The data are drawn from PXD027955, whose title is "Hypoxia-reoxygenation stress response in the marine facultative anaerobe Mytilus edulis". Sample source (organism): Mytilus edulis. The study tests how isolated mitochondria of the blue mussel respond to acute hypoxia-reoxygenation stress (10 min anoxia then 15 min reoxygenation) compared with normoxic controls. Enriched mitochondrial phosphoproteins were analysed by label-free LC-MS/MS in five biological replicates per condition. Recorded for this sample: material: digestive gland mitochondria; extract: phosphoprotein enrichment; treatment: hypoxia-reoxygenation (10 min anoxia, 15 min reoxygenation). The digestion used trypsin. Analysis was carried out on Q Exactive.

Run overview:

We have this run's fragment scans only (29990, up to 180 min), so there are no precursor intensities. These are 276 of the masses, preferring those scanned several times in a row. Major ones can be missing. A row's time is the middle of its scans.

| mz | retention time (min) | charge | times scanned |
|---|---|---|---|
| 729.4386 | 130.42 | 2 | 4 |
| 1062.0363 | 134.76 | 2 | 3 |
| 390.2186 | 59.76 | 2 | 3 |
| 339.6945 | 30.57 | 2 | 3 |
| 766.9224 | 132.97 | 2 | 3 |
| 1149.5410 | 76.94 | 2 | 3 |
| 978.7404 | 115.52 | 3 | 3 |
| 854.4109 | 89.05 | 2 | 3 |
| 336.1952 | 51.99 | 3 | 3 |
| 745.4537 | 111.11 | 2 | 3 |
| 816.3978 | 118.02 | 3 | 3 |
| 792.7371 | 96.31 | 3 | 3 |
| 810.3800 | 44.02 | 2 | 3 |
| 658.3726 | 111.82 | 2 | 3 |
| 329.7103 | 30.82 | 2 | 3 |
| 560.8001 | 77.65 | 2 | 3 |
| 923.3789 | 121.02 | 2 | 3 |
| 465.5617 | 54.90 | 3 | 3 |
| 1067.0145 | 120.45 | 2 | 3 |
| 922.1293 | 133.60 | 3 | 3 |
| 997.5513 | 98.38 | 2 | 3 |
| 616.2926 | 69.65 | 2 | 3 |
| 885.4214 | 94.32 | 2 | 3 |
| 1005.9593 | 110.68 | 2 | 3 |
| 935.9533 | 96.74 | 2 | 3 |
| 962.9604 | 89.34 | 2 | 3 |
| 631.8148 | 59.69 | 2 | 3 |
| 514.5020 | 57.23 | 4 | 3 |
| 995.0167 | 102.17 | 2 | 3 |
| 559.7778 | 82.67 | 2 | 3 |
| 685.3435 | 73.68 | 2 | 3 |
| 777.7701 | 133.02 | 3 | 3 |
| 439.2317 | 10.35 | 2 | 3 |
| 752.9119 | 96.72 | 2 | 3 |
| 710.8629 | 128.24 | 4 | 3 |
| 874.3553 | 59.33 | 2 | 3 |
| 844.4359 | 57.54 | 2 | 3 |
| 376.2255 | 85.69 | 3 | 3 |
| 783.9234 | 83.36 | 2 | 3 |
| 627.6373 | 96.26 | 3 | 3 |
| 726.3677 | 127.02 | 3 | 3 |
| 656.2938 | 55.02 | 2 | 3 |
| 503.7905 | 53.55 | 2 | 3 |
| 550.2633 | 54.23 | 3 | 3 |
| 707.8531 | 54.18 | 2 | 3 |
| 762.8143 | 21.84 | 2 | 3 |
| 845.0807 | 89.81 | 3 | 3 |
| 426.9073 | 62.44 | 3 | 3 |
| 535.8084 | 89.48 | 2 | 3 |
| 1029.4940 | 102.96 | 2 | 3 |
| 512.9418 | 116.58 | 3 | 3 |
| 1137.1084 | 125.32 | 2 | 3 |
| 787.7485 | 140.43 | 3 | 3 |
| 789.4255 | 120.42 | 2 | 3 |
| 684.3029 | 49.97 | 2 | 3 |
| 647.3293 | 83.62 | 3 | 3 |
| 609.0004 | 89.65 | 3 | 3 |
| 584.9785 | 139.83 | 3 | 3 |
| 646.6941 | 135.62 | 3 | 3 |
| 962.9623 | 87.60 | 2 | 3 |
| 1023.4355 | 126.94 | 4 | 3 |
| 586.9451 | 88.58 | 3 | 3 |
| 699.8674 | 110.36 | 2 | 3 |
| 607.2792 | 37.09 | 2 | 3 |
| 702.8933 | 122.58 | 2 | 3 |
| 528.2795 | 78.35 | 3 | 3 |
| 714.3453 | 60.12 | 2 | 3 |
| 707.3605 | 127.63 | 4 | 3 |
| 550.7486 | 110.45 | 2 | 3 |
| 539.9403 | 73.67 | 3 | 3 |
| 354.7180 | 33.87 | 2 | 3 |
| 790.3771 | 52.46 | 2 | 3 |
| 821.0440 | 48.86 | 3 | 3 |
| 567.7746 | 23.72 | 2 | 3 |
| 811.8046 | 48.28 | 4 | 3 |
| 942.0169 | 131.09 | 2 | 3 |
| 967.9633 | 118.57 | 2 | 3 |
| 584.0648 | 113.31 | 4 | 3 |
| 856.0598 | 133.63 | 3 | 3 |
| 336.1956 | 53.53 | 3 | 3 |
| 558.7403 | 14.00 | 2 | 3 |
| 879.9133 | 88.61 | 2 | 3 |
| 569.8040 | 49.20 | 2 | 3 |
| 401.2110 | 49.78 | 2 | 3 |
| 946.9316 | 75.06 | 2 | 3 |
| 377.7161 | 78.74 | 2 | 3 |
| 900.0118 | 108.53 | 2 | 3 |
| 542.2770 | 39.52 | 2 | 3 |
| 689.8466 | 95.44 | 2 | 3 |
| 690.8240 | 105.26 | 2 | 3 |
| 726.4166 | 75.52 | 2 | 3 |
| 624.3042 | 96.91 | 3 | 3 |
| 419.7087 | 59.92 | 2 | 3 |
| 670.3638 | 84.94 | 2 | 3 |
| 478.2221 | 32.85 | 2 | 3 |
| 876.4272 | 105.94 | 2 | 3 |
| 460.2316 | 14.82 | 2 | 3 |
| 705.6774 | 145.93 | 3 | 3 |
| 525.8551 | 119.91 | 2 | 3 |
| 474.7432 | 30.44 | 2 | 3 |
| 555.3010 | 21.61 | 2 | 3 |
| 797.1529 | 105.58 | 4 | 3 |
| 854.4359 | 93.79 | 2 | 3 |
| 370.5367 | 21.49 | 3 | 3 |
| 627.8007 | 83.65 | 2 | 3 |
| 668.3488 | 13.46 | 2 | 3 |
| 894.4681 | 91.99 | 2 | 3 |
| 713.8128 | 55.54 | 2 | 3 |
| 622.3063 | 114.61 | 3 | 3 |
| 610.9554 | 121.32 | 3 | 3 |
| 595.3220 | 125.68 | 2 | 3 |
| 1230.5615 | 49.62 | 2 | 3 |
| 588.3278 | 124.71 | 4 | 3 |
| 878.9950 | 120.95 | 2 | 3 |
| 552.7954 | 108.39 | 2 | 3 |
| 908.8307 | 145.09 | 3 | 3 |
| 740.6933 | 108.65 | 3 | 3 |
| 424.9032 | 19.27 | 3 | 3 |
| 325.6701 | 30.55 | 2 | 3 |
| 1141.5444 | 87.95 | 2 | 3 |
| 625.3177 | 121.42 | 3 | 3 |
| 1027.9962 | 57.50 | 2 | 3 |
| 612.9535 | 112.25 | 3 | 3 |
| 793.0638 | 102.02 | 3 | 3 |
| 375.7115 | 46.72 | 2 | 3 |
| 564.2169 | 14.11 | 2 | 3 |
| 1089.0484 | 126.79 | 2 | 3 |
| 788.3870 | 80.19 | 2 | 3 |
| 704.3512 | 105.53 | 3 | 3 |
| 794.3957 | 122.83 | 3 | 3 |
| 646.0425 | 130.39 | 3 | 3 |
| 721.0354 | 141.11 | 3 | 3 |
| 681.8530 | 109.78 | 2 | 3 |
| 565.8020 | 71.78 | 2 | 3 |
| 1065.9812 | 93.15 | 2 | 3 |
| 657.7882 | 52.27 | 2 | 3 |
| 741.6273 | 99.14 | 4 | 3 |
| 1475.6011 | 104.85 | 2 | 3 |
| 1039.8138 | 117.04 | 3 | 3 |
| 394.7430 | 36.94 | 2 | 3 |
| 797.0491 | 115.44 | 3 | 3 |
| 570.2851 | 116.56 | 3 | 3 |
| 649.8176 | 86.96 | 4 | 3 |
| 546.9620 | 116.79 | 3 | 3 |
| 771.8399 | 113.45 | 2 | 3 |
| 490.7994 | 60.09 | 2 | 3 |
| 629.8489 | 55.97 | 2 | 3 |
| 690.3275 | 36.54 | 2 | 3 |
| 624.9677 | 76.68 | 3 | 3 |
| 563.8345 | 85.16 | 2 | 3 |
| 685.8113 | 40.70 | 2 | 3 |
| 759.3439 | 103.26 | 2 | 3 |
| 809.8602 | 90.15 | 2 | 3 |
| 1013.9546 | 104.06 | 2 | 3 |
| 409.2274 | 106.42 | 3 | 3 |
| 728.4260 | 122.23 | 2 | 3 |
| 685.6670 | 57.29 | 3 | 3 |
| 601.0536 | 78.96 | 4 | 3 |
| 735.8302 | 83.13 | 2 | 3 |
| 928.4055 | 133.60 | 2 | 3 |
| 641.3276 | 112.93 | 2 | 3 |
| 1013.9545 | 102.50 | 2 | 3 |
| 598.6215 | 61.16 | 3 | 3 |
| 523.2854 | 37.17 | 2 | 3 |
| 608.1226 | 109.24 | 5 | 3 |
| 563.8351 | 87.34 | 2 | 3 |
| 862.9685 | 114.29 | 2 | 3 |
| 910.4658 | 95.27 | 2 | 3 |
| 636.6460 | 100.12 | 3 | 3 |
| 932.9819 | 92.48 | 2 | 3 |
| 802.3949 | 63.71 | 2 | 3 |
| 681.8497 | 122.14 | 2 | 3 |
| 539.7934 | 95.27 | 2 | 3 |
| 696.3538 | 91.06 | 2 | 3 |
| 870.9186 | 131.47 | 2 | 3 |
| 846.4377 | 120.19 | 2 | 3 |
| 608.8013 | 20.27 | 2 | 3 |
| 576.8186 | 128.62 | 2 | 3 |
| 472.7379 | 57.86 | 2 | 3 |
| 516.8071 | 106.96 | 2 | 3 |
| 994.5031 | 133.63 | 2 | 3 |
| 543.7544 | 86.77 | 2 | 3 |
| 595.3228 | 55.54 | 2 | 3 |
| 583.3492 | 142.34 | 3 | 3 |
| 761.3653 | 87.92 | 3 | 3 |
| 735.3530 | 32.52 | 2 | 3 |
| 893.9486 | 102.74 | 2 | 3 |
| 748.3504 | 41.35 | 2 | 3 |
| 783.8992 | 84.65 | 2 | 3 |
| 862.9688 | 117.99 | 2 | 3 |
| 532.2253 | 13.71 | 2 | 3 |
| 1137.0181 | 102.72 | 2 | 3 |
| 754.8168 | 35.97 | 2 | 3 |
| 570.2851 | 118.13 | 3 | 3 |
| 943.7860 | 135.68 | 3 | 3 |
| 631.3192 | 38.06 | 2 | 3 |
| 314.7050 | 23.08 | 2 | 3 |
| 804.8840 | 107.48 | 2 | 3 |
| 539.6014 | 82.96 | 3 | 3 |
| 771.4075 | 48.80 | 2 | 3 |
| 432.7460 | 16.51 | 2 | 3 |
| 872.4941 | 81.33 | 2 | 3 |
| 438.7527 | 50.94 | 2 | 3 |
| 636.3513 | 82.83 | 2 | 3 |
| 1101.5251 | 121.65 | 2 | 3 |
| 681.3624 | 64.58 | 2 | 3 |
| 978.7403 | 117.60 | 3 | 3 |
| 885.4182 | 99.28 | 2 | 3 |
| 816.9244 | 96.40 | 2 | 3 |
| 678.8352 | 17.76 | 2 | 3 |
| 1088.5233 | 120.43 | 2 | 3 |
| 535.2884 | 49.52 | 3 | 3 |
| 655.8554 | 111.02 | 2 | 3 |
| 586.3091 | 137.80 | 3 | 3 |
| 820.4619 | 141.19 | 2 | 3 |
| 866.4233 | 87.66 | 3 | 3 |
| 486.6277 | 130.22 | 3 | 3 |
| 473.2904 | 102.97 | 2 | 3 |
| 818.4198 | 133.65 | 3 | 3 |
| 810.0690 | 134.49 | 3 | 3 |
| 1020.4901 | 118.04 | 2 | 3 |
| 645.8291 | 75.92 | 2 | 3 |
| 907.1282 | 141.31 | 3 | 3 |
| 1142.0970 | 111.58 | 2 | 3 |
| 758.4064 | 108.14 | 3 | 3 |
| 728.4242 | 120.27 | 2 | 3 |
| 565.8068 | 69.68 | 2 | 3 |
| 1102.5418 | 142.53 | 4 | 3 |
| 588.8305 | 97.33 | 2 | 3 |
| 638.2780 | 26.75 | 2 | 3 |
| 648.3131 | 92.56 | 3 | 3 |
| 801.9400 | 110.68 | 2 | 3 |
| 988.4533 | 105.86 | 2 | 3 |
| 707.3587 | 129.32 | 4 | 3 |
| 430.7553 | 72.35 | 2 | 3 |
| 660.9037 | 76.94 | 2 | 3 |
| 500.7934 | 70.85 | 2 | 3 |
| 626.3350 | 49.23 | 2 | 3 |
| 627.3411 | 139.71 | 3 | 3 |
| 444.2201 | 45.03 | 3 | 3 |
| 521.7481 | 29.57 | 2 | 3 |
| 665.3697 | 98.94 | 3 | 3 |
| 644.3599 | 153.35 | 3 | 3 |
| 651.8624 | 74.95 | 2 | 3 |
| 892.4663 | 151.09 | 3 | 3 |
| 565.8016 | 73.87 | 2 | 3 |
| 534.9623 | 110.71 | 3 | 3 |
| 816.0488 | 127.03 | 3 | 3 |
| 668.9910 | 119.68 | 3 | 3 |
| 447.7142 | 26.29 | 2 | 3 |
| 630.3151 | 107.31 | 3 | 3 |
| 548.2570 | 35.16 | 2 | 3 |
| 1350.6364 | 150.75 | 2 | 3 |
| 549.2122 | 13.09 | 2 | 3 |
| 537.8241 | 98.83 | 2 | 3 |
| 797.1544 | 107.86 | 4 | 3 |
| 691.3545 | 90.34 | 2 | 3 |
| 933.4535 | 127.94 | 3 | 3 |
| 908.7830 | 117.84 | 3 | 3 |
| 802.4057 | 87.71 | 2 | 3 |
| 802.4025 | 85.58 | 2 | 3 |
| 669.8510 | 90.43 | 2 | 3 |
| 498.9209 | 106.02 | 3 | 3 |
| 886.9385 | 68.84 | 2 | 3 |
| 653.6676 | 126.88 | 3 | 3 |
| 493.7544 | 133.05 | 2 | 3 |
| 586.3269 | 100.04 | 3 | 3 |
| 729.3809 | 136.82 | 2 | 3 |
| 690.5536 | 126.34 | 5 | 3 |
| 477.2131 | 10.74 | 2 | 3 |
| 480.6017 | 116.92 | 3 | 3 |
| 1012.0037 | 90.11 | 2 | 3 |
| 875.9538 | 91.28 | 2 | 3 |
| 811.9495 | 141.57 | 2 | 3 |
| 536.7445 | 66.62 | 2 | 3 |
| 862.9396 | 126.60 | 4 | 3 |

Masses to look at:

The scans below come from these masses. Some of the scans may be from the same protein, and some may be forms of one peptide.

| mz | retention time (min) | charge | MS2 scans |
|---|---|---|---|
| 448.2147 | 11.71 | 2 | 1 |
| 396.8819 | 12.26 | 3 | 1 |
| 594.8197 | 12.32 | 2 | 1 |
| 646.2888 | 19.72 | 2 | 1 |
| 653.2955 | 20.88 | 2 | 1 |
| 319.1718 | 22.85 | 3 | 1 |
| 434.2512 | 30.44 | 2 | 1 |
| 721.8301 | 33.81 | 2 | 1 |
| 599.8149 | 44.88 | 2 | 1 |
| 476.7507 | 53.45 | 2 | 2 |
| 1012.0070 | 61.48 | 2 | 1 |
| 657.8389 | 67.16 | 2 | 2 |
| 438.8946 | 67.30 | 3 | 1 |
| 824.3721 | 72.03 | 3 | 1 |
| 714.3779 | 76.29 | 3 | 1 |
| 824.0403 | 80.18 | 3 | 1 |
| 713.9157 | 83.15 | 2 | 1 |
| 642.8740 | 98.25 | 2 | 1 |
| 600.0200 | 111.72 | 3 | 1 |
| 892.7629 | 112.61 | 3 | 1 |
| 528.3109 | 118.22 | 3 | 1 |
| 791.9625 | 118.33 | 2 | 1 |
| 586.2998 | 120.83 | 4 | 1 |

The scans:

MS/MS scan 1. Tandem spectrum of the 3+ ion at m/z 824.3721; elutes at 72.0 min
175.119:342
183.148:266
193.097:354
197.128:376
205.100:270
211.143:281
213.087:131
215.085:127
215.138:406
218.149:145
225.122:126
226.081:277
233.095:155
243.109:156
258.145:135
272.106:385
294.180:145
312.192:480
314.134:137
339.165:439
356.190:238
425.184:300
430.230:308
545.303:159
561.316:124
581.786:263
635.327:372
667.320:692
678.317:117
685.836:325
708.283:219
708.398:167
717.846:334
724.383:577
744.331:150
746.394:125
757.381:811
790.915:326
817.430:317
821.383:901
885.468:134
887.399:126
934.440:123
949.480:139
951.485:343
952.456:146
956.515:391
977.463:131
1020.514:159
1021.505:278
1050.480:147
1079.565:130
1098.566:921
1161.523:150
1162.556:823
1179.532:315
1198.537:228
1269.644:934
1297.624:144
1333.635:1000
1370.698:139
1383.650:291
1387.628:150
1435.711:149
Annotation:
175.119  y1
205.100  a2
215.085  b2-H2O
233.095  b2
272.106  b3-H2O
294.180  internal PIT-H2O
312.192  internal PIT
314.134  internal PTD
545.303  y5-CH4SO
635.327  y12-CH4SO++
667.320  y12++
717.846  y13++
757.381  y7-CH4SO
821.383  y7
949.480  y8
956.515  y9-CH4SO
1020.514  y9
1161.523  y21-NH3++
1269.644  y12-CH4SO
1333.635  y12
1370.698  y13-CH4SO
Rank 1: MTGYEDEPITPTDAKPDM(ox)SSLR picked at isotope +1
Assignment confidence: very likely

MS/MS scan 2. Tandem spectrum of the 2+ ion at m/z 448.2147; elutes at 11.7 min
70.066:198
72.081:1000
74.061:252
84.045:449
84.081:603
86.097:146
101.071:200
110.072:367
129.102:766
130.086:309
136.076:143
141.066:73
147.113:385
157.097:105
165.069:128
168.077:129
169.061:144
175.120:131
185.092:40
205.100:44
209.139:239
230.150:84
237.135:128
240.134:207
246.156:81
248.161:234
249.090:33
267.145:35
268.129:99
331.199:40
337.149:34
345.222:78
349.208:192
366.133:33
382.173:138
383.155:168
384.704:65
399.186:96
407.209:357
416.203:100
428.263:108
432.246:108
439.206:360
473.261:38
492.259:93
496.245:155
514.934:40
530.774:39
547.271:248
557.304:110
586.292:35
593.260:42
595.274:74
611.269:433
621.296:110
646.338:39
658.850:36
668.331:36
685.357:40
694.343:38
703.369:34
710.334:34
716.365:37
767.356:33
Annotation:
72.081  Imm-V
74.061  Imm-T
84.045  Imm-Q-NH3
84.081  Imm-K-NH3
101.071  a1
129.102  y1-H2O
130.086  y1-NH3
147.113  y1
157.097  internal GV
168.077  b2-H2O
169.061  b2-NH3
230.150  y2-H2O
248.161  y2
249.090  internal M(ox)T
267.145  b3-H2O
268.129  b3-NH3
331.199  y3-H2O
349.208  y3
382.173  b4-H2O
383.155  b4-NH3
432.246  y4-CH4SO
439.206  parent-H2O++
496.245  y4
547.271  y5-CH4SO
593.260  y5-H2O
611.269  y5
646.338  y6-CH4SO
710.334  y6
767.356  y7
Rank 1: QGVDM(ox)TTK
Assignment confidence: near certain

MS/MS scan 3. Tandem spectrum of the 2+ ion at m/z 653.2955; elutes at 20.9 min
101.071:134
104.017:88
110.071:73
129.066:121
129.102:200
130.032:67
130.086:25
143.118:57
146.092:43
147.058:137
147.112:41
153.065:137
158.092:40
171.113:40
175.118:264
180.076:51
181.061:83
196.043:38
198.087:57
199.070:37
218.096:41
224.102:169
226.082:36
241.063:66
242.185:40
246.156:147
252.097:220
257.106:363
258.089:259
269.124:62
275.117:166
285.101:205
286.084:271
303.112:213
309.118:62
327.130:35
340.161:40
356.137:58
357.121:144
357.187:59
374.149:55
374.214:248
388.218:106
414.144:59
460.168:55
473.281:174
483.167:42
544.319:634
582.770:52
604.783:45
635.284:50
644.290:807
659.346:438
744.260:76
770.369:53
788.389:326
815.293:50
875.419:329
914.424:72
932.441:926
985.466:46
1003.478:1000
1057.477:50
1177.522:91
Annotation:
101.071  a1
129.066  internal AG
143.118  internal AV-CO
158.092  y1-NH3
171.113  internal AV
175.118  y1
246.156  y2
275.117  a2
285.101  b2-H2O
286.084  b2-NH3
303.112  b2
356.137  b3-H2O
357.121  b3-NH3
357.187  y3-NH3
374.149  b3
374.214  y3
414.144  b4-NH3
473.281  y4
544.319  y5
644.290  parent-H2O++
659.346  y6
744.260  b7-H2O
788.389  y7
815.293  b8-H2O
875.419  y8
914.424  y9-H2O
932.441  y9
985.466  y10-H2O
1003.478  y10
1177.522  y11
Rank 1: QC(pam)AGSEDAVQAR
Assignment confidence: very likely

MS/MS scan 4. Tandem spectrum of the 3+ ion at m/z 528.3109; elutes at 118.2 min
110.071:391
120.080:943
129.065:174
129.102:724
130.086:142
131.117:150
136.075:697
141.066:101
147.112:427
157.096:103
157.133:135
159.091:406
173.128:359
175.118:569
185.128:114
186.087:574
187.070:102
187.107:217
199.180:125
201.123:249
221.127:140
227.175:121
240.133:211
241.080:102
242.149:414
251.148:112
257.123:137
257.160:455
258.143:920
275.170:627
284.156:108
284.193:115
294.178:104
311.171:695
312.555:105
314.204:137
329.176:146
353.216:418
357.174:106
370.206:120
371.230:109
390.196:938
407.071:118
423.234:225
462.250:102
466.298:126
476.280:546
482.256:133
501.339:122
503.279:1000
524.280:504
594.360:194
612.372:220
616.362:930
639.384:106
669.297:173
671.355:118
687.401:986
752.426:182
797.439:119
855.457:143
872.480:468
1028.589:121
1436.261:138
Annotation:
129.102  y1-H2O
130.086  y1-NH3
147.112  y1
157.096  internal GV
157.133  internal AL-CO
173.128  internal SL-CO
185.128  internal AL
186.087  internal GQ
199.180  internal LL-CO
201.123  internal SL
227.175  internal LL
242.149  b2
257.123  internal GQA
257.160  y2-H2O
258.143  y2-NH3
275.170  y2
284.193  internal LLG
311.171  b3-H2O
314.204  internal SLL
329.176  b3
357.174  internal IDQ
370.206  internal GQAL
371.230  internal SLLG
390.196  y3
503.279  y4
594.360  b6-H2O
612.372  b6
616.362  y5
687.401  y6
797.439  y7-H2O
855.457  y8-NH3
872.480  y8
Rank 1: LQSLLGVGQALIDQK
Assignment confidence: near certain

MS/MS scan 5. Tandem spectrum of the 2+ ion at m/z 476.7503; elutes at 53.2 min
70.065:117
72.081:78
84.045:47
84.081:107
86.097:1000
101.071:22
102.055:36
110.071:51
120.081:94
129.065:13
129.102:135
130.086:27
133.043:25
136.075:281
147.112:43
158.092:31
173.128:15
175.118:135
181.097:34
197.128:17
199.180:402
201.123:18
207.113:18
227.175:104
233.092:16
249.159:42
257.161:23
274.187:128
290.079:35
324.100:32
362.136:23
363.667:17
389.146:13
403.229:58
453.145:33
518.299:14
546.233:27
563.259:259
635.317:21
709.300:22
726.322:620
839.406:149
Annotation:
72.081  Imm-V
84.045  Imm-E-H2O
86.097  Imm-L/I
102.055  Imm-E
133.043  Imm-C(cam)
136.075  Imm-Y
158.092  y1-NH3
175.118  y1
199.180  a2
227.175  b2
257.161  y2-NH3
274.187  y2
290.079  internal C(cam)E
324.100  internal YC(cam)
363.667  y5++
389.146  internal C(cam)EV
403.229  y3
453.145  internal YC(cam)E
546.233  y4-NH3
563.259  y4
709.300  y5-NH3
726.322  y5
839.406  y6
Rank 1: LLYC(cam)EVR
Assignment confidence: near certain

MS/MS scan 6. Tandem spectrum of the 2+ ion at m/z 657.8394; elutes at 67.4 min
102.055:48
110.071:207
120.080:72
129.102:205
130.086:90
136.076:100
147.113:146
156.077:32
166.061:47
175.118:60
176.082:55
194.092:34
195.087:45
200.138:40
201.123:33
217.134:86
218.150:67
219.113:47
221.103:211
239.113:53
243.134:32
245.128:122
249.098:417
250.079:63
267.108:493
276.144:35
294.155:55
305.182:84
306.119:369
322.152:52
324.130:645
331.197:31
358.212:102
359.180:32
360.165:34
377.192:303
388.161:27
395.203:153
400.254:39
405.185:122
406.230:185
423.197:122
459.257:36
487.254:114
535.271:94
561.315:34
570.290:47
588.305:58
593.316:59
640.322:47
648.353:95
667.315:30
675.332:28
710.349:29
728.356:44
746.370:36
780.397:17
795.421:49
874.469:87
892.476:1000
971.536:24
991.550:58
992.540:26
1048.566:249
Annotation:
102.055  a1
110.071  Imm-H
120.080  Imm-F
129.102  y1-H2O
130.086  y1-NH3
147.113  y1
195.087  internal HG
200.138  y2-H2O
201.123  y2-NH3
217.134  internal PF-CO
218.150  y2
239.113  a2
243.134  internal LE
245.128  internal PF
249.098  b2-H2O
267.108  b2
294.155  internal HGV
305.182  y3
306.119  b3-H2O
324.130  b3
358.212  internal PFL
395.203  a4
405.185  b4-H2O
406.230  y4
423.197  b4
487.254  internal PFLE
535.271  y5
588.305  internal PFLET
593.316  y11++
648.353  y6
667.315  b6
675.332  internal PFLETS
780.397  b7
795.421  y7
874.469  y8-H2O
892.476  y8
991.550  y9
1048.566  y10
Rank 1: EHGVPFLETSAK
Assignment confidence: near certain

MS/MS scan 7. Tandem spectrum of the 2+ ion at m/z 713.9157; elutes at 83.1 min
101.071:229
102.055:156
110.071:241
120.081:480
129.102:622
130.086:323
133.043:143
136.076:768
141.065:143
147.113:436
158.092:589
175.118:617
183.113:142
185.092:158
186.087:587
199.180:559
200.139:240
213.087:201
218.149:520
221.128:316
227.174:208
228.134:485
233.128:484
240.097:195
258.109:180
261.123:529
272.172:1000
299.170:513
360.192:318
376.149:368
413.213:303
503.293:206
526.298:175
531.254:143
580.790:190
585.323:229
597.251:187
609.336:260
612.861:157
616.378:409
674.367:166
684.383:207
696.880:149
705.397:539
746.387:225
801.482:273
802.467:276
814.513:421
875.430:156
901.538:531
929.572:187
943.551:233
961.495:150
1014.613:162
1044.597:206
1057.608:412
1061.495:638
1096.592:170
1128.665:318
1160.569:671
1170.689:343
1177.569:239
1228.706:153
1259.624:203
Annotation:
129.102  y1-H2O
130.086  y1-NH3
147.113  y1
158.092  a2
186.087  b2
200.139  y2-H2O
218.149  y2
299.170  b3
413.213  b4
526.298  b5
612.861  y11-NH3++
674.367  y6
705.397  parent-NH3++
802.467  y7
901.538  y8
1014.613  y9
1096.592  b10
1128.665  y10
Rank 1: NALNIVKDDLIAK
Assignment confidence: near certain

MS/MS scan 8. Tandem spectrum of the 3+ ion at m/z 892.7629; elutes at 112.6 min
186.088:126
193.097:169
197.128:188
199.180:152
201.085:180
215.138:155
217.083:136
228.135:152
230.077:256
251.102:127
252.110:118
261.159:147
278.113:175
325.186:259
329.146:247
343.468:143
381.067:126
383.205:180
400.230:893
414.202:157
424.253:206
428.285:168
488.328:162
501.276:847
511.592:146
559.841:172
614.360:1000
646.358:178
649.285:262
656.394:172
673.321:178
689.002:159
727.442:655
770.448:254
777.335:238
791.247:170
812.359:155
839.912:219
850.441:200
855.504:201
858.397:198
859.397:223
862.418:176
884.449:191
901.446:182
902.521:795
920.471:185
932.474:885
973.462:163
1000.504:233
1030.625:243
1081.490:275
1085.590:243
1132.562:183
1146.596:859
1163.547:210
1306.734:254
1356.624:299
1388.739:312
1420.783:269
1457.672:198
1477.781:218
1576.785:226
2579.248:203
Annotation:
251.102  b2
325.186  internal PVQ
383.205  y3-NH3
400.230  y3
424.253  internal PVQV
501.276  y4
614.360  y5
649.285  b6
727.442  y6
777.335  b7
855.504  y7
858.397  b8-H2O
859.397  b8-H2O isotope
1085.590  y9
Rank 1: YSSDPVQVLQDNEDTEQILTPQR picked at isotope +1
Assignment confidence: toss-up
Competing matches: YSSDPVQVLQDN(deam)EDTEQILTPQR [long shot]; YSSDPVQVLQ(deam)DNEDTEQILTPQR [long shot]

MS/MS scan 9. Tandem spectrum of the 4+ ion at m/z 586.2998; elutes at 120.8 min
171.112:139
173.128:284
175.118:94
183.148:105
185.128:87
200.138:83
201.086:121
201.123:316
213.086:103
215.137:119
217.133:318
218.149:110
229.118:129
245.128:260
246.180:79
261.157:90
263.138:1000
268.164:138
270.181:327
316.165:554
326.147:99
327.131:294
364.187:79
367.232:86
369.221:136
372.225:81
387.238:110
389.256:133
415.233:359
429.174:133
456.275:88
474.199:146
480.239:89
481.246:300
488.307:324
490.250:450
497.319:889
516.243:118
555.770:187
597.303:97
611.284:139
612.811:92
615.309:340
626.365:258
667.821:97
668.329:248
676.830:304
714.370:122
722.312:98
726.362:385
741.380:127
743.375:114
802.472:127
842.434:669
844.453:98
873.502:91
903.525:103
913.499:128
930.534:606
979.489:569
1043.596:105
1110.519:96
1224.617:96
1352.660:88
Annotation:
171.112  b2
270.181  b3
327.131  internal PDN
474.199  internal FPDN
481.246  y8-H2O++
490.250  y8++
497.319  y4
555.770  y9++
626.365  y5
667.821  y11-H2O++
668.329  y11-NH3++
676.830  y11++
726.362  y12++
741.380  y6
743.375  b7
842.434  y7
979.489  y8
1110.519  y9
1352.660  y11
Rank 1: IGVFPDNFVELMHTDEPRPK picked at isotope +1
Assignment confidence: near certain

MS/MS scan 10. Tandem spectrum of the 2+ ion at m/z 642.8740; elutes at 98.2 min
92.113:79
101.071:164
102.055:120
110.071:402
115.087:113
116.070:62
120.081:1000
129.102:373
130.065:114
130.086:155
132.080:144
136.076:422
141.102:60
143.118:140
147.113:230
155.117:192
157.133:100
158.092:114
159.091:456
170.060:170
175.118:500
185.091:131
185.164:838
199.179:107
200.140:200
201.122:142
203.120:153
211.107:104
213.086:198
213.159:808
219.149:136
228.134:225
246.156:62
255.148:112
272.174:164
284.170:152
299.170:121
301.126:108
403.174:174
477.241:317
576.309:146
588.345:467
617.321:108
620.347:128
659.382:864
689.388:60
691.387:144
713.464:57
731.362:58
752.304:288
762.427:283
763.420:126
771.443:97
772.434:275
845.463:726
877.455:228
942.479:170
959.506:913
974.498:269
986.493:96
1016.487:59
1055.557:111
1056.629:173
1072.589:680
Annotation:
101.071  Imm-Q
158.092  y1-NH3
159.091  Imm-W
175.118  y1
185.164  a2
200.140  internal LN-CO
213.159  b2
228.134  internal LN
246.156  y2
301.126  internal NW
588.345  y5
659.382  y6
845.463  y7
942.479  y8-NH3
959.506  y8
1055.557  y9-NH3
1072.589  y9
Rank 1: VLLNWATQIAR
Assignment confidence: near certain

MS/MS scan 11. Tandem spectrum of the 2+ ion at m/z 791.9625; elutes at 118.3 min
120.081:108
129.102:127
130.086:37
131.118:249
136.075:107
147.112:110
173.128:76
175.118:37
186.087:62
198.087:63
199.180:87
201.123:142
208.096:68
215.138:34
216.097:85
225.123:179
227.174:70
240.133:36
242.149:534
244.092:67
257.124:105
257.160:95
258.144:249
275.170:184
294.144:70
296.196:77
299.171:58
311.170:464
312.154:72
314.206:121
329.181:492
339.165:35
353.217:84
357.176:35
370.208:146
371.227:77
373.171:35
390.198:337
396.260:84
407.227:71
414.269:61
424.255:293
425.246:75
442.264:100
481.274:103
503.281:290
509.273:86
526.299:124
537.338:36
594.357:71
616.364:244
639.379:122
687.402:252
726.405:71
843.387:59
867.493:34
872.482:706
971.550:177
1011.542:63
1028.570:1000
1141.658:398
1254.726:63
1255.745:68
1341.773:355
The same neutral mass as scan 4, at another charge and at about the same time. Shared peaks include scan 4's b3, y1, y2, y3, y4, y5, y6 and y8.
Annotation:
129.102  y1-H2O
130.086  y1-NH3
147.112  y1
173.128  internal SL-CO
186.087  internal GQ
198.087  internal QS-H2O
199.180  internal LL-CO
201.123  internal SL
216.097  internal QS
225.123  b2-NH3
227.174  internal LL
242.149  b2
244.092  internal DQ
257.124  internal GQA
257.160  y2-H2O
258.144  y2-NH3
275.170  y2
296.196  internal SLL-H2O
311.170  b3-H2O
312.154  b3-NH3
314.206  internal SLL
329.181  b3
357.176  internal IDQ
370.208  internal GQAL
371.227  internal SLLG
373.171  y3-NH3
390.198  y3
414.269  a4
424.255  b4-H2O
442.264  b4
503.281  y4
537.338  b5-H2O
594.357  b6-H2O
616.364  y5
687.402  y6
726.405  y14-H2O++
872.482  y8
971.550  y9
1011.542  y10-NH3
1028.570  y10
1141.658  y11
1341.773  y13
Rank 1: LQSLLGVGQALIDQK
Assignment confidence: near certain

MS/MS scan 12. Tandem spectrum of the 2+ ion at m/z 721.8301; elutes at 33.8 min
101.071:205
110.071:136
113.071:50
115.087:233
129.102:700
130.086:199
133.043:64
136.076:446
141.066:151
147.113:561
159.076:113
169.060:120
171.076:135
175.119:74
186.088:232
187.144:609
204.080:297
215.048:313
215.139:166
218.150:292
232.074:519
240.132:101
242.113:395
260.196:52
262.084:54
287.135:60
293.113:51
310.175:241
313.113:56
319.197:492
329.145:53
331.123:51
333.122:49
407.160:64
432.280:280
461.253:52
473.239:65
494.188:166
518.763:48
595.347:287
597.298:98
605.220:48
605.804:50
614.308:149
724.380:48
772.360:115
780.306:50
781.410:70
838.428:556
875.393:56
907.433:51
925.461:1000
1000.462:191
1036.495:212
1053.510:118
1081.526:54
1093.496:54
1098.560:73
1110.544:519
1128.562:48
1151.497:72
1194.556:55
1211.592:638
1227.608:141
Annotation:
101.071  Imm-Q
129.102  y1-H2O
130.086  y1-NH3
133.043  Imm-C(cam)
136.076  Imm-Y
141.066  internal TG-H2O
147.113  y1
159.076  internal TG
186.088  internal GQ
187.144  internal IT-CO
204.080  a2
215.139  internal IT
218.150  y2
232.074  b2
262.084  internal C(cam)T
287.135  internal TGQ
293.113  internal EY
319.197  y3
331.123  internal SGGE
333.122  b3
432.280  y4
595.347  y5
597.298  y12-H2O++
724.380  y6
781.410  y7
838.428  y8
925.461  y9
1036.495  y10-NH3
1053.510  y10
1110.544  y11
1194.556  y12-NH3
1211.592  y12
Rank 1: AC(cam)TGQSGGEYITAK
Assignment confidence: near certain

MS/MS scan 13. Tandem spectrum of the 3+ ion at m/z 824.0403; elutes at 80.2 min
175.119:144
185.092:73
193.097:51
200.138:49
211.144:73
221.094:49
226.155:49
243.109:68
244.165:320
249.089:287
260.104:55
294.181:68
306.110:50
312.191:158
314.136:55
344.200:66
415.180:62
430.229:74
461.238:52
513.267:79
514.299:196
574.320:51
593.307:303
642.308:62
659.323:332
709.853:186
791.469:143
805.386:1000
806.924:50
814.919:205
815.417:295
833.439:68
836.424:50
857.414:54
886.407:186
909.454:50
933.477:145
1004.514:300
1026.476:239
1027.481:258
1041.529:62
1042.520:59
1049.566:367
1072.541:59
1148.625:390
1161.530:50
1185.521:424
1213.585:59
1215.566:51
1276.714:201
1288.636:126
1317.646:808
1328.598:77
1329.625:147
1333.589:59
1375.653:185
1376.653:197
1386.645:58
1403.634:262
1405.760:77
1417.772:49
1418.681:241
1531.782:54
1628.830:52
Annotation:
175.119  y1
185.092  b2-CH4SO
200.138  internal AK
211.144  internal PI
221.094  a2
226.155  internal KP
249.089  b2
294.181  internal PIT-H2O
306.110  b3
312.191  internal PIT
314.136  internal PTD
415.180  internal TPTD
513.267  internal PTDAK
593.307  y5
659.323  y12++
709.853  y13++
805.386  y7
814.919  y15++
815.417  y15++ isotope
933.477  y8
1004.514  y9
1317.646  y12
1418.681  y13
1531.782  y14
1628.830  y15
Rank 1: M(ox)TGYEDEPITPTDAKPDMSSLR
Assignment confidence: near certain

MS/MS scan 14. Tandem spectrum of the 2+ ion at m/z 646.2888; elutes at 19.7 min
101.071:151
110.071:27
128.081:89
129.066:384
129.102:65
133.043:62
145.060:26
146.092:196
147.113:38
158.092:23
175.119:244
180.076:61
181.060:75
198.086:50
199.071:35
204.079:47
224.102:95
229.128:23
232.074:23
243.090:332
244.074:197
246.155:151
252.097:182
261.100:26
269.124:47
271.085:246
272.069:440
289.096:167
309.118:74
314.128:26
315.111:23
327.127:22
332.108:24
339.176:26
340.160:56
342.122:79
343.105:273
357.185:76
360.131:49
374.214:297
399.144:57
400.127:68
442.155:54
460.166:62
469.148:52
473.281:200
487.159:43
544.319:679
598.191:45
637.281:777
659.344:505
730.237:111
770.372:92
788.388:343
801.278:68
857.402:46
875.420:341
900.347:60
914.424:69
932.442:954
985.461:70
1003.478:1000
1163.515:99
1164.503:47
Against scan 3, this peptide measures about 14.01 Da lighter. Shared peaks include that scan's y3, y4, y5, y6, y7, y8, y9 and y10. Shifted by that mass: scan 3's b2 to 289.096, b3 to 360.131, y11 to 1163.515.
Annotation:
101.071  a1
129.066  internal AG
133.043  Imm-C(cam)
145.060  internal GS
158.092  y1-NH3
175.119  y1
204.079  internal C(cam)A-CO
229.128  y2-NH3
232.074  internal C(cam)A
246.155  y2
261.100  a2
271.085  b2-H2O
272.069  b2-NH3
289.096  b2
332.108  internal SED
342.122  b3-H2O
343.105  b3-NH3
357.185  y3-NH3
360.131  b3
374.214  y3
399.144  b4-H2O
400.127  b4-NH3
473.281  y4
487.159  b5-NH3
544.319  y5
637.281  parent-H2O++
659.344  y6
730.237  b7-H2O
770.372  y7-H2O
788.388  y7
801.278  b8-H2O
857.402  y8-H2O
875.420  y8
900.347  b9-H2O
914.424  y9-H2O
932.442  y9
985.461  y10-H2O
1003.478  y10
1163.515  y11
Rank 1: QC(cam)AGSEDAVQAR
Assignment confidence: near certain

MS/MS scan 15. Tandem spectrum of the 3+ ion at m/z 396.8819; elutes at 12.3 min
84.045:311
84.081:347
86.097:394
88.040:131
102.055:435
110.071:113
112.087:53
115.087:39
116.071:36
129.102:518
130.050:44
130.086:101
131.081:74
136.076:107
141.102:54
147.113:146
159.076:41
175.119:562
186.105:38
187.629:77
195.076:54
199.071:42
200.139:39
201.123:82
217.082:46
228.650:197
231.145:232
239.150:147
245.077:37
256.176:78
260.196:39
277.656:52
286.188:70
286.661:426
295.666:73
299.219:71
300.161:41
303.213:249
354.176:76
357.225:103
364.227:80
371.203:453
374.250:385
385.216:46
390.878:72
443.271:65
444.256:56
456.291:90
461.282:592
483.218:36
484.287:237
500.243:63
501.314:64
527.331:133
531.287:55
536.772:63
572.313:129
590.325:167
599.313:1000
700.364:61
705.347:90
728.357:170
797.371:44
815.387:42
Annotation:
84.045  Imm-E-H2O
84.081  Imm-K-NH3
86.097  Imm-L/I
88.040  Imm-D
102.055  Imm-E
112.087  Imm-R-NH3
131.081  internal SA-CO
159.076  internal SA
175.119  y1
186.105  b3++
187.629  y3++
199.071  internal ES-H2O
200.139  internal AK
217.082  internal ES
231.145  y4++
239.150  b2-NH3
245.077  internal DE
256.176  b2
286.188  y2-NH3
286.661  y5-H2O++
295.666  y5++
300.161  b5++
303.213  y2
354.176  b3-NH3
357.225  y3-NH3
371.203  b3
374.250  y3
385.216  internal RDL
390.878  parent-H2O+++
443.271  y4-H2O
444.256  y4-NH3
456.291  a4
461.282  y4
484.287  b4
500.243  internal RDLD
536.772  y9-NH3++
572.313  y5-H2O
590.325  y5
599.313  b5
700.364  a6
705.347  y6
728.357  b6
797.371  b7-H2O
815.387  b7
Rank 1: VRDLDESAKR
Assignment confidence: near certain

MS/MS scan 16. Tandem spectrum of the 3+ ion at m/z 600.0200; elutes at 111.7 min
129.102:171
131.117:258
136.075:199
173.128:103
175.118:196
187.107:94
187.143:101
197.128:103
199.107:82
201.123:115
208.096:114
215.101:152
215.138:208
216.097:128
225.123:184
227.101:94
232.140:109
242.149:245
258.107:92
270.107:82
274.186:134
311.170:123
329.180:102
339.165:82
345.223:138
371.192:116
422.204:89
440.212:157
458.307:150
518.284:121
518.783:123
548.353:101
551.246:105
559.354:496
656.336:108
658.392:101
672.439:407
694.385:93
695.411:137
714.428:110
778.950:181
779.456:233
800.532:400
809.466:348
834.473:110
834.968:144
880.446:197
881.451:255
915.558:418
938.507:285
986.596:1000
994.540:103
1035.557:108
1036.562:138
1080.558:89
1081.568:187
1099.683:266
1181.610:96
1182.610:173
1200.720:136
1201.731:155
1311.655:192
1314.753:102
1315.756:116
Annotation:
175.118  y1
187.143  internal TI-CO
197.128  internal TI-H2O
215.138  internal TI
216.097  internal NT
225.123  b2-NH3
232.140  y2
242.149  b2
258.107  internal QE
311.170  internal LNT-H2O
329.180  internal LNT
345.223  y3
371.192  b3
458.307  y4
559.354  y5
672.439  y6
714.428  y13++
778.950  y14++
779.456  y14++ isotope
800.532  y7
834.473  y15-NH3++
834.968  y15-NH3++ isotope
915.558  y8
986.596  y9
1099.683  y10
1200.720  y11
1201.731  y11 isotope
Rank 1: LQELNTIADKLTILGR
Assignment confidence: near certain
Likely also present: VDATVETSLGEKYEVR [z=3] - b2 215.101, y2 274.186, y5 694.385, y7 880.446, y9 1080.558, y10 1181.610

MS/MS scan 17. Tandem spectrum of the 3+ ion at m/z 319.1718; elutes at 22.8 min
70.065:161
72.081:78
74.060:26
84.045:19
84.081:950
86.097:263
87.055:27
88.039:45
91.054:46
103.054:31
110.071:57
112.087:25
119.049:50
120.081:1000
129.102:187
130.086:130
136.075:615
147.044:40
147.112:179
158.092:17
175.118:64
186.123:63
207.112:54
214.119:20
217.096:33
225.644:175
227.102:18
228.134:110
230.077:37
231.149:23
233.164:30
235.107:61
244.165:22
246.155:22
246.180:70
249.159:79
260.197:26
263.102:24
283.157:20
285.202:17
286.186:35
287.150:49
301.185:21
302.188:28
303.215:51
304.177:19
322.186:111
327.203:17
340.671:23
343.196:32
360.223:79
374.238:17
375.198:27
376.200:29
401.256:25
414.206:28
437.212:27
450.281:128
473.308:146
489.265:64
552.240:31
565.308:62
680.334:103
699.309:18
Annotation:
74.060  y1++
84.081  Imm-K-NH3
88.039  Imm-D
112.087  Imm-R-NH3
120.081  Imm-F
129.102  y1-H2O
130.086  y1-NH3
147.112  y1
225.644  y3++
283.157  y4++
285.202  y2-H2O
286.186  y2-NH3
303.215  y2
340.671  y5++
414.206  y6++
450.281  y3
565.308  y4
680.334  y5
Rank 1: KFDDFRK
Assignment confidence: near certain

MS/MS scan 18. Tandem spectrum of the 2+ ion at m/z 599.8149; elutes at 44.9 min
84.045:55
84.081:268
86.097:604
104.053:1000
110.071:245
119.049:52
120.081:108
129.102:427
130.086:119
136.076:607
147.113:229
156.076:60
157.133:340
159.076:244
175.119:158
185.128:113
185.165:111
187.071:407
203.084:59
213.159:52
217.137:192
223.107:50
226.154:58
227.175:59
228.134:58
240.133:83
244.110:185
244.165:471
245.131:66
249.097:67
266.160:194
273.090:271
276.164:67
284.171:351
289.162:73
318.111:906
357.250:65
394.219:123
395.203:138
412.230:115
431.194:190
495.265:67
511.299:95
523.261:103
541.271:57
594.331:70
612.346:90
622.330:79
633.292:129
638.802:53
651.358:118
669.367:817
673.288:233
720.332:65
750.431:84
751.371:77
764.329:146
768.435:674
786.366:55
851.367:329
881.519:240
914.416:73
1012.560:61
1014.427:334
Annotation:
84.045  Imm-Q-NH3
84.081  Imm-K-NH3
86.097  Imm-L/I
104.053  Imm-M
110.071  Imm-H
129.102  y1-H2O
130.086  y1-NH3
147.113  y1
159.076  a2
185.165  internal LV-CO
187.071  b2
203.084  internal AM
213.159  internal LV
217.137  internal ML-CO
228.134  internal VQ
245.131  internal ML
266.160  y2-H2O
284.171  y2
318.111  b3
394.219  y3-H2O
395.203  y3-NH3
412.230  y3
431.194  b4
511.299  y4
594.331  y5-H2O
612.346  y5
651.358  y6-H2O
669.367  y6
750.431  y7-H2O
768.435  y7
881.519  y8
1012.560  y9
Rank 1: DAMLVGTVQHK
Assignment confidence: near certain

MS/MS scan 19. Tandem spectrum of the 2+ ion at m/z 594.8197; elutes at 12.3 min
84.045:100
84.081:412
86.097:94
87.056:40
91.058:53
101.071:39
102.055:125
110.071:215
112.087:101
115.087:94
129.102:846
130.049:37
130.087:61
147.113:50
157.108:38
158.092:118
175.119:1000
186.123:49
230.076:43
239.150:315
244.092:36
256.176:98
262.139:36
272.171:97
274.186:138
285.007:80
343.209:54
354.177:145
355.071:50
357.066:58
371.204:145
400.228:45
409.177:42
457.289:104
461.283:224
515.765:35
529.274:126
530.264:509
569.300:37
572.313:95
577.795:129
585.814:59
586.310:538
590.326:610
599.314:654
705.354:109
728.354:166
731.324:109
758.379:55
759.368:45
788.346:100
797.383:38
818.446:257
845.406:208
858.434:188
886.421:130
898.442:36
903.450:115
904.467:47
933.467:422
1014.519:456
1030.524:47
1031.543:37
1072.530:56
The same neutral mass as scan 15, at another charge and at about the same time. Recurring here: scan 15's b2, b3, b5, b6, y1, y4, y5 and y6.
Annotation:
84.045  Imm-E-H2O
84.081  Imm-K-NH3
86.097  Imm-L/I
102.055  Imm-E
112.087  Imm-R-NH3
157.108  y1-H2O
158.092  y1-NH3
175.119  y1
239.150  b2-NH3
256.176  b2
343.209  a3
354.177  b3-NH3
371.204  b3
461.283  y4
572.313  y5-H2O
585.814  parent-H2O++
586.310  parent-NH3++
590.326  y5
599.314  b5
705.354  y6
728.354  b6
797.383  b7-H2O
818.446  y7
858.434  a8
886.421  b8
933.467  y8
1014.519  b9
1072.530  y9-NH3
Rank 1: VRDLDESAKR
Assignment confidence: near certain

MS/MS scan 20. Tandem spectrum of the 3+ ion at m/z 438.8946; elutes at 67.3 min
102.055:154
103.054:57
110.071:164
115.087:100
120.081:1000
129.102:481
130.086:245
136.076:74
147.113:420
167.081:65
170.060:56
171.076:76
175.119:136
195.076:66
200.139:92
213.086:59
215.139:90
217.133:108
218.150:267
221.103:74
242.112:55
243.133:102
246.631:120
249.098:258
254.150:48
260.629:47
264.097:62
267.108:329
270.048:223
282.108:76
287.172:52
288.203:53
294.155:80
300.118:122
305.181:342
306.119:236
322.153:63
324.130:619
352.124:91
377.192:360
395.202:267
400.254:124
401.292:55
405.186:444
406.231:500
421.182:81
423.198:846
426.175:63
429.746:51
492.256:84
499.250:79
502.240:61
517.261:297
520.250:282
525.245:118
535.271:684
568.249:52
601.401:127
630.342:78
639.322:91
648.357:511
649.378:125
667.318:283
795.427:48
The same neutral mass as scan 6, at another charge and at about the same time. Recurring here: scan 6's b6, y1, y2, y3, y4, y5, y6 and y7.
Annotation:
102.055  a1
110.071  Imm-H
120.081  Imm-F
129.102  y1-H2O
130.086  y1-NH3
147.113  y1
200.139  y2-H2O
215.139  internal LE-CO
218.150  y2
243.133  internal LE
249.098  b2-H2O
254.150  internal GVP
260.629  b5++
267.108  b2
287.172  y3-H2O
294.155  internal HGV
305.181  y3
306.119  b3-H2O
324.130  b3
395.202  a4
405.186  b4-H2O
406.231  y4
423.198  b4
492.256  a5
502.240  b5-H2O
517.261  y5-H2O
520.250  b5
535.271  y5
630.342  y6-H2O
639.322  a6
648.357  y6
667.318  b6
795.427  y7
Rank 1: EHGVPFLETSAK
Assignment confidence: near certain

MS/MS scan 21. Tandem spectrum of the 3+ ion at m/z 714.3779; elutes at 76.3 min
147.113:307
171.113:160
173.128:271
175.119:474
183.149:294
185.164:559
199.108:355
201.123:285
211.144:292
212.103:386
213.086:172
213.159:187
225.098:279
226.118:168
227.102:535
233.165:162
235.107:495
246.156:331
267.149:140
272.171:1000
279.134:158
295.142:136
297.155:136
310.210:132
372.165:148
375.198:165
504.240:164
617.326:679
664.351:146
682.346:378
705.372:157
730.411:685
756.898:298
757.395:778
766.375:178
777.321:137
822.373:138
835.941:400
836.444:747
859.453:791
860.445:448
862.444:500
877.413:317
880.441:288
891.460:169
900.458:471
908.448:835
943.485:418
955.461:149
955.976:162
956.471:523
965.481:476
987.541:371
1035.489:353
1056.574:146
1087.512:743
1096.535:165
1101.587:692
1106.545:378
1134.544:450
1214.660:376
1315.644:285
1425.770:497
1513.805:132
Annotation:
175.119  y1
185.164  a2
213.159  b2
246.156  y2
375.198  y3
504.240  y4
617.326  y5
730.411  y6
756.898  y13++
757.395  y13++ isotope
835.941  y15++
836.444  y15++ isotope
859.453  y7
891.460  y16-H2O++
900.458  y16++
908.448  b9-H2O
955.976  y17-NH3++
956.471  y17-NH3++ isotope
987.541  y8
1101.587  y9
1214.660  y10
1425.770  y12
Rank 1: VLQEGTSPNLNKELLEEAR picked at isotope +1
Assignment confidence: very likely
Competing matches: VLQ(deam)EGTSPNLNKELLEEAR [long shot]

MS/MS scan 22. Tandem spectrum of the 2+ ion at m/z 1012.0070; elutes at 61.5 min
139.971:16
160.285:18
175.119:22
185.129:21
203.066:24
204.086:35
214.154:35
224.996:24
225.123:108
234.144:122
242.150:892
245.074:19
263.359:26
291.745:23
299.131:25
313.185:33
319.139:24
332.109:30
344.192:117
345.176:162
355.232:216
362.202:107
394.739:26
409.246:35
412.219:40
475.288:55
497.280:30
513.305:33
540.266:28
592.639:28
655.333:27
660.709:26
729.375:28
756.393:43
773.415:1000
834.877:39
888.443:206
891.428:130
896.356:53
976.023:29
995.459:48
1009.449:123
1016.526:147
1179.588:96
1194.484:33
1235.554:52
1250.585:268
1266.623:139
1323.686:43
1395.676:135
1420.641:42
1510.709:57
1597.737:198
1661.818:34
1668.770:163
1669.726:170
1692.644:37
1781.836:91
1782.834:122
Annotation:
185.129  internal IA
203.066  internal SD
214.154  a2
225.123  b2-NH3
234.144  y2
242.150  b2
245.074  internal DE
313.185  internal QIA
332.109  internal SDE
344.192  y3-H2O
345.176  y3-NH3
355.232  b3
362.202  y3
409.246  b4-NH3
412.219  internal PSNI
475.288  y4
513.305  b5
756.393  y7-NH3
773.415  y7
834.877  y15++
888.443  y8
891.428  y16++
1016.526  y9
1179.588  y10
1250.585  b11
1266.623  y11
1395.676  y12
1510.709  y13
1597.737  y14
1661.818  b15
1668.770  y15
1781.836  y16
1782.834  y16 isotope
Rank 1: LQIASDESYKDPSNIQSK
Assignment confidence: near certain

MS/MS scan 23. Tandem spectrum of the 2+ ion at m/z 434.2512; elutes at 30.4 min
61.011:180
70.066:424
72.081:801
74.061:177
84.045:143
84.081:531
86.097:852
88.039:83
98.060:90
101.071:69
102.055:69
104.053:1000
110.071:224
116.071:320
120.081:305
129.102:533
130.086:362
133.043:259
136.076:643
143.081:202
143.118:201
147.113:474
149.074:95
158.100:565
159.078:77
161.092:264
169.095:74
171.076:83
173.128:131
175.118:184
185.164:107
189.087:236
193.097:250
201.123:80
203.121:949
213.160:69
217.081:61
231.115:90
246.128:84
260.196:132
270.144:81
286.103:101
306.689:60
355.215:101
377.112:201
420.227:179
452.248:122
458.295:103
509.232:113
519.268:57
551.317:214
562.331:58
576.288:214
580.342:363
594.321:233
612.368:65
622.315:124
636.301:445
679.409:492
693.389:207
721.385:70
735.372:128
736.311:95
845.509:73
Annotation:
70.066  Imm-P
84.081  Imm-K-NH3
86.097  Imm-L/I
129.102  y1-H2O
130.086  y1-NH3
147.113  y1
159.078  b2
306.689  y6++
355.215  y7++
612.368  y6
693.389  a8
721.385  b8
Rank 1: SAPPALPSK
Assignment confidence: very likely

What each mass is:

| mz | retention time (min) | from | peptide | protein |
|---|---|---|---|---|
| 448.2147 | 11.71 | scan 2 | QGVDM(ox)TTK | RAB10 (A0A8S3SSB2) |
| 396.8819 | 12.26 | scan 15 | VRDLDESAKR | SPTA (A0A8S3VJJ1) |
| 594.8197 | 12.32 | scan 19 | VRDLDESAKR | SPTA (A0A8S3VJJ1) |
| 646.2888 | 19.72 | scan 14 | QC(cam)AGSEDAVQAR | SPTA (A0A8S3VJJ1) |
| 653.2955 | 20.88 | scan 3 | QC(pam)AGSEDAVQAR | SPTA (A0A8S3VJJ1) |
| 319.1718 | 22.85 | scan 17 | KFDDFRK | SPTA (A0A8S3VJJ1) |
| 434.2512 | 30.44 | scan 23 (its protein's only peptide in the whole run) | SAPPALPSK | SH3KBP1 (A0A8S3R1A4) (rests on one peptide) |
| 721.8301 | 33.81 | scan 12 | AC(cam)TGQSGGEYITAK | Receptor protein-tyrosine kinase (A0A8S3UNZ7) |
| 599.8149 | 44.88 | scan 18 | DAMLVGTVQHK | Paraoxonase (A0A8S3THD7) |
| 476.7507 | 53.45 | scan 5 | LLYC(cam)EVR | Paraoxonase (A0A8S3THD7) |
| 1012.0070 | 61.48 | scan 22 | LQIASDESYKDPSNIQSK | SPTA (A0A8S3VJJ1) |
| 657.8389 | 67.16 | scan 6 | EHGVPFLETSAK | RAB10 (A0A8S3SSB2) |
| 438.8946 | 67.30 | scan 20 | EHGVPFLETSAK | RAB10 (A0A8S3SSB2) |
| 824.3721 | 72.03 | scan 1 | MTGYEDEPITPTDAKPDM(ox)SSLR picked at isotope +1 | Receptor protein-tyrosine kinase (A0A8S3UNZ7) |
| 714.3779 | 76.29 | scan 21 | VLQEGTSPNLNKELLEEAR picked at isotope +1 | Receptor protein-tyrosine kinase (A0A8S3UNZ7) |
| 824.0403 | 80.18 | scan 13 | M(ox)TGYEDEPITPTDAKPDMSSLR | Receptor protein-tyrosine kinase (A0A8S3UNZ7) |
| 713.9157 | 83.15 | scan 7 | NALNIVKDDLIAK | SPAG9 (A0A8S3R9W6) |
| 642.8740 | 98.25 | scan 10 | VLLNWATQIAR | Receptor protein-tyrosine kinase (A0A8S3UNZ7) |
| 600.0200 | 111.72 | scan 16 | LQELNTIADKLTILGR | SPTA (A0A8S3VJJ1) |
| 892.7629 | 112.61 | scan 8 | YSSDPVQVLQDNEDTEQILTPQR picked at isotope +1 (uncertain) | Receptor protein-tyrosine kinase (A0A8S3UNZ7) |
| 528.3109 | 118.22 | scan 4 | LQSLLGVGQALIDQK | SPTA (A0A8S3VJJ1) |
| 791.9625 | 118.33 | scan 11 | LQSLLGVGQALIDQK | SPTA (A0A8S3VJJ1) |
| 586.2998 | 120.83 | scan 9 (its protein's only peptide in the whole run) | IGVFPDNFVELMHTDEPRPK picked at isotope +1 | SH3KBP1 (A0A8S3R1A4) (rests on one peptide) |

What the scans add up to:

- Scans 1, 8, 10, 12, 13 and 21: 5 peptides of Receptor protein-tyrosine kinase (MEDL_55070, A0A8S3UNZ7). These scans cover residues 292-305, 814-835, 876-894, 943-953 and 1259-1281 of its 1405 residues.
- Scans 2, 6 and 20: 2 peptides of RAB10 (MEDL_33036, A0A8S3SSB2). These scans cover residues 143-154 and 183-190 of its 199 residues.
- Scans 3, 4, 11, 14, 15, 16, 17, 19 and 22: 6 peptides of SPTA (MEDL_68691, A0A8S3VJJ1). These scans cover residues 1145-1151, 1160-1175, 1267-1276, 1474-1491 and 1509-1535 of its 1787 residues.
- Scans 5 and 18: 2 peptides of Paraoxonase (MEDL_45552, A0A8S3THD7). These scans cover residues 343-360 of its 363 residues.
- Scans 9 and 23: 2 peptides of SH3KBP1 (MEDL_15033, A0A8S3R1A4). These scans cover residues 57-76 and 124-132 of its 443 residues.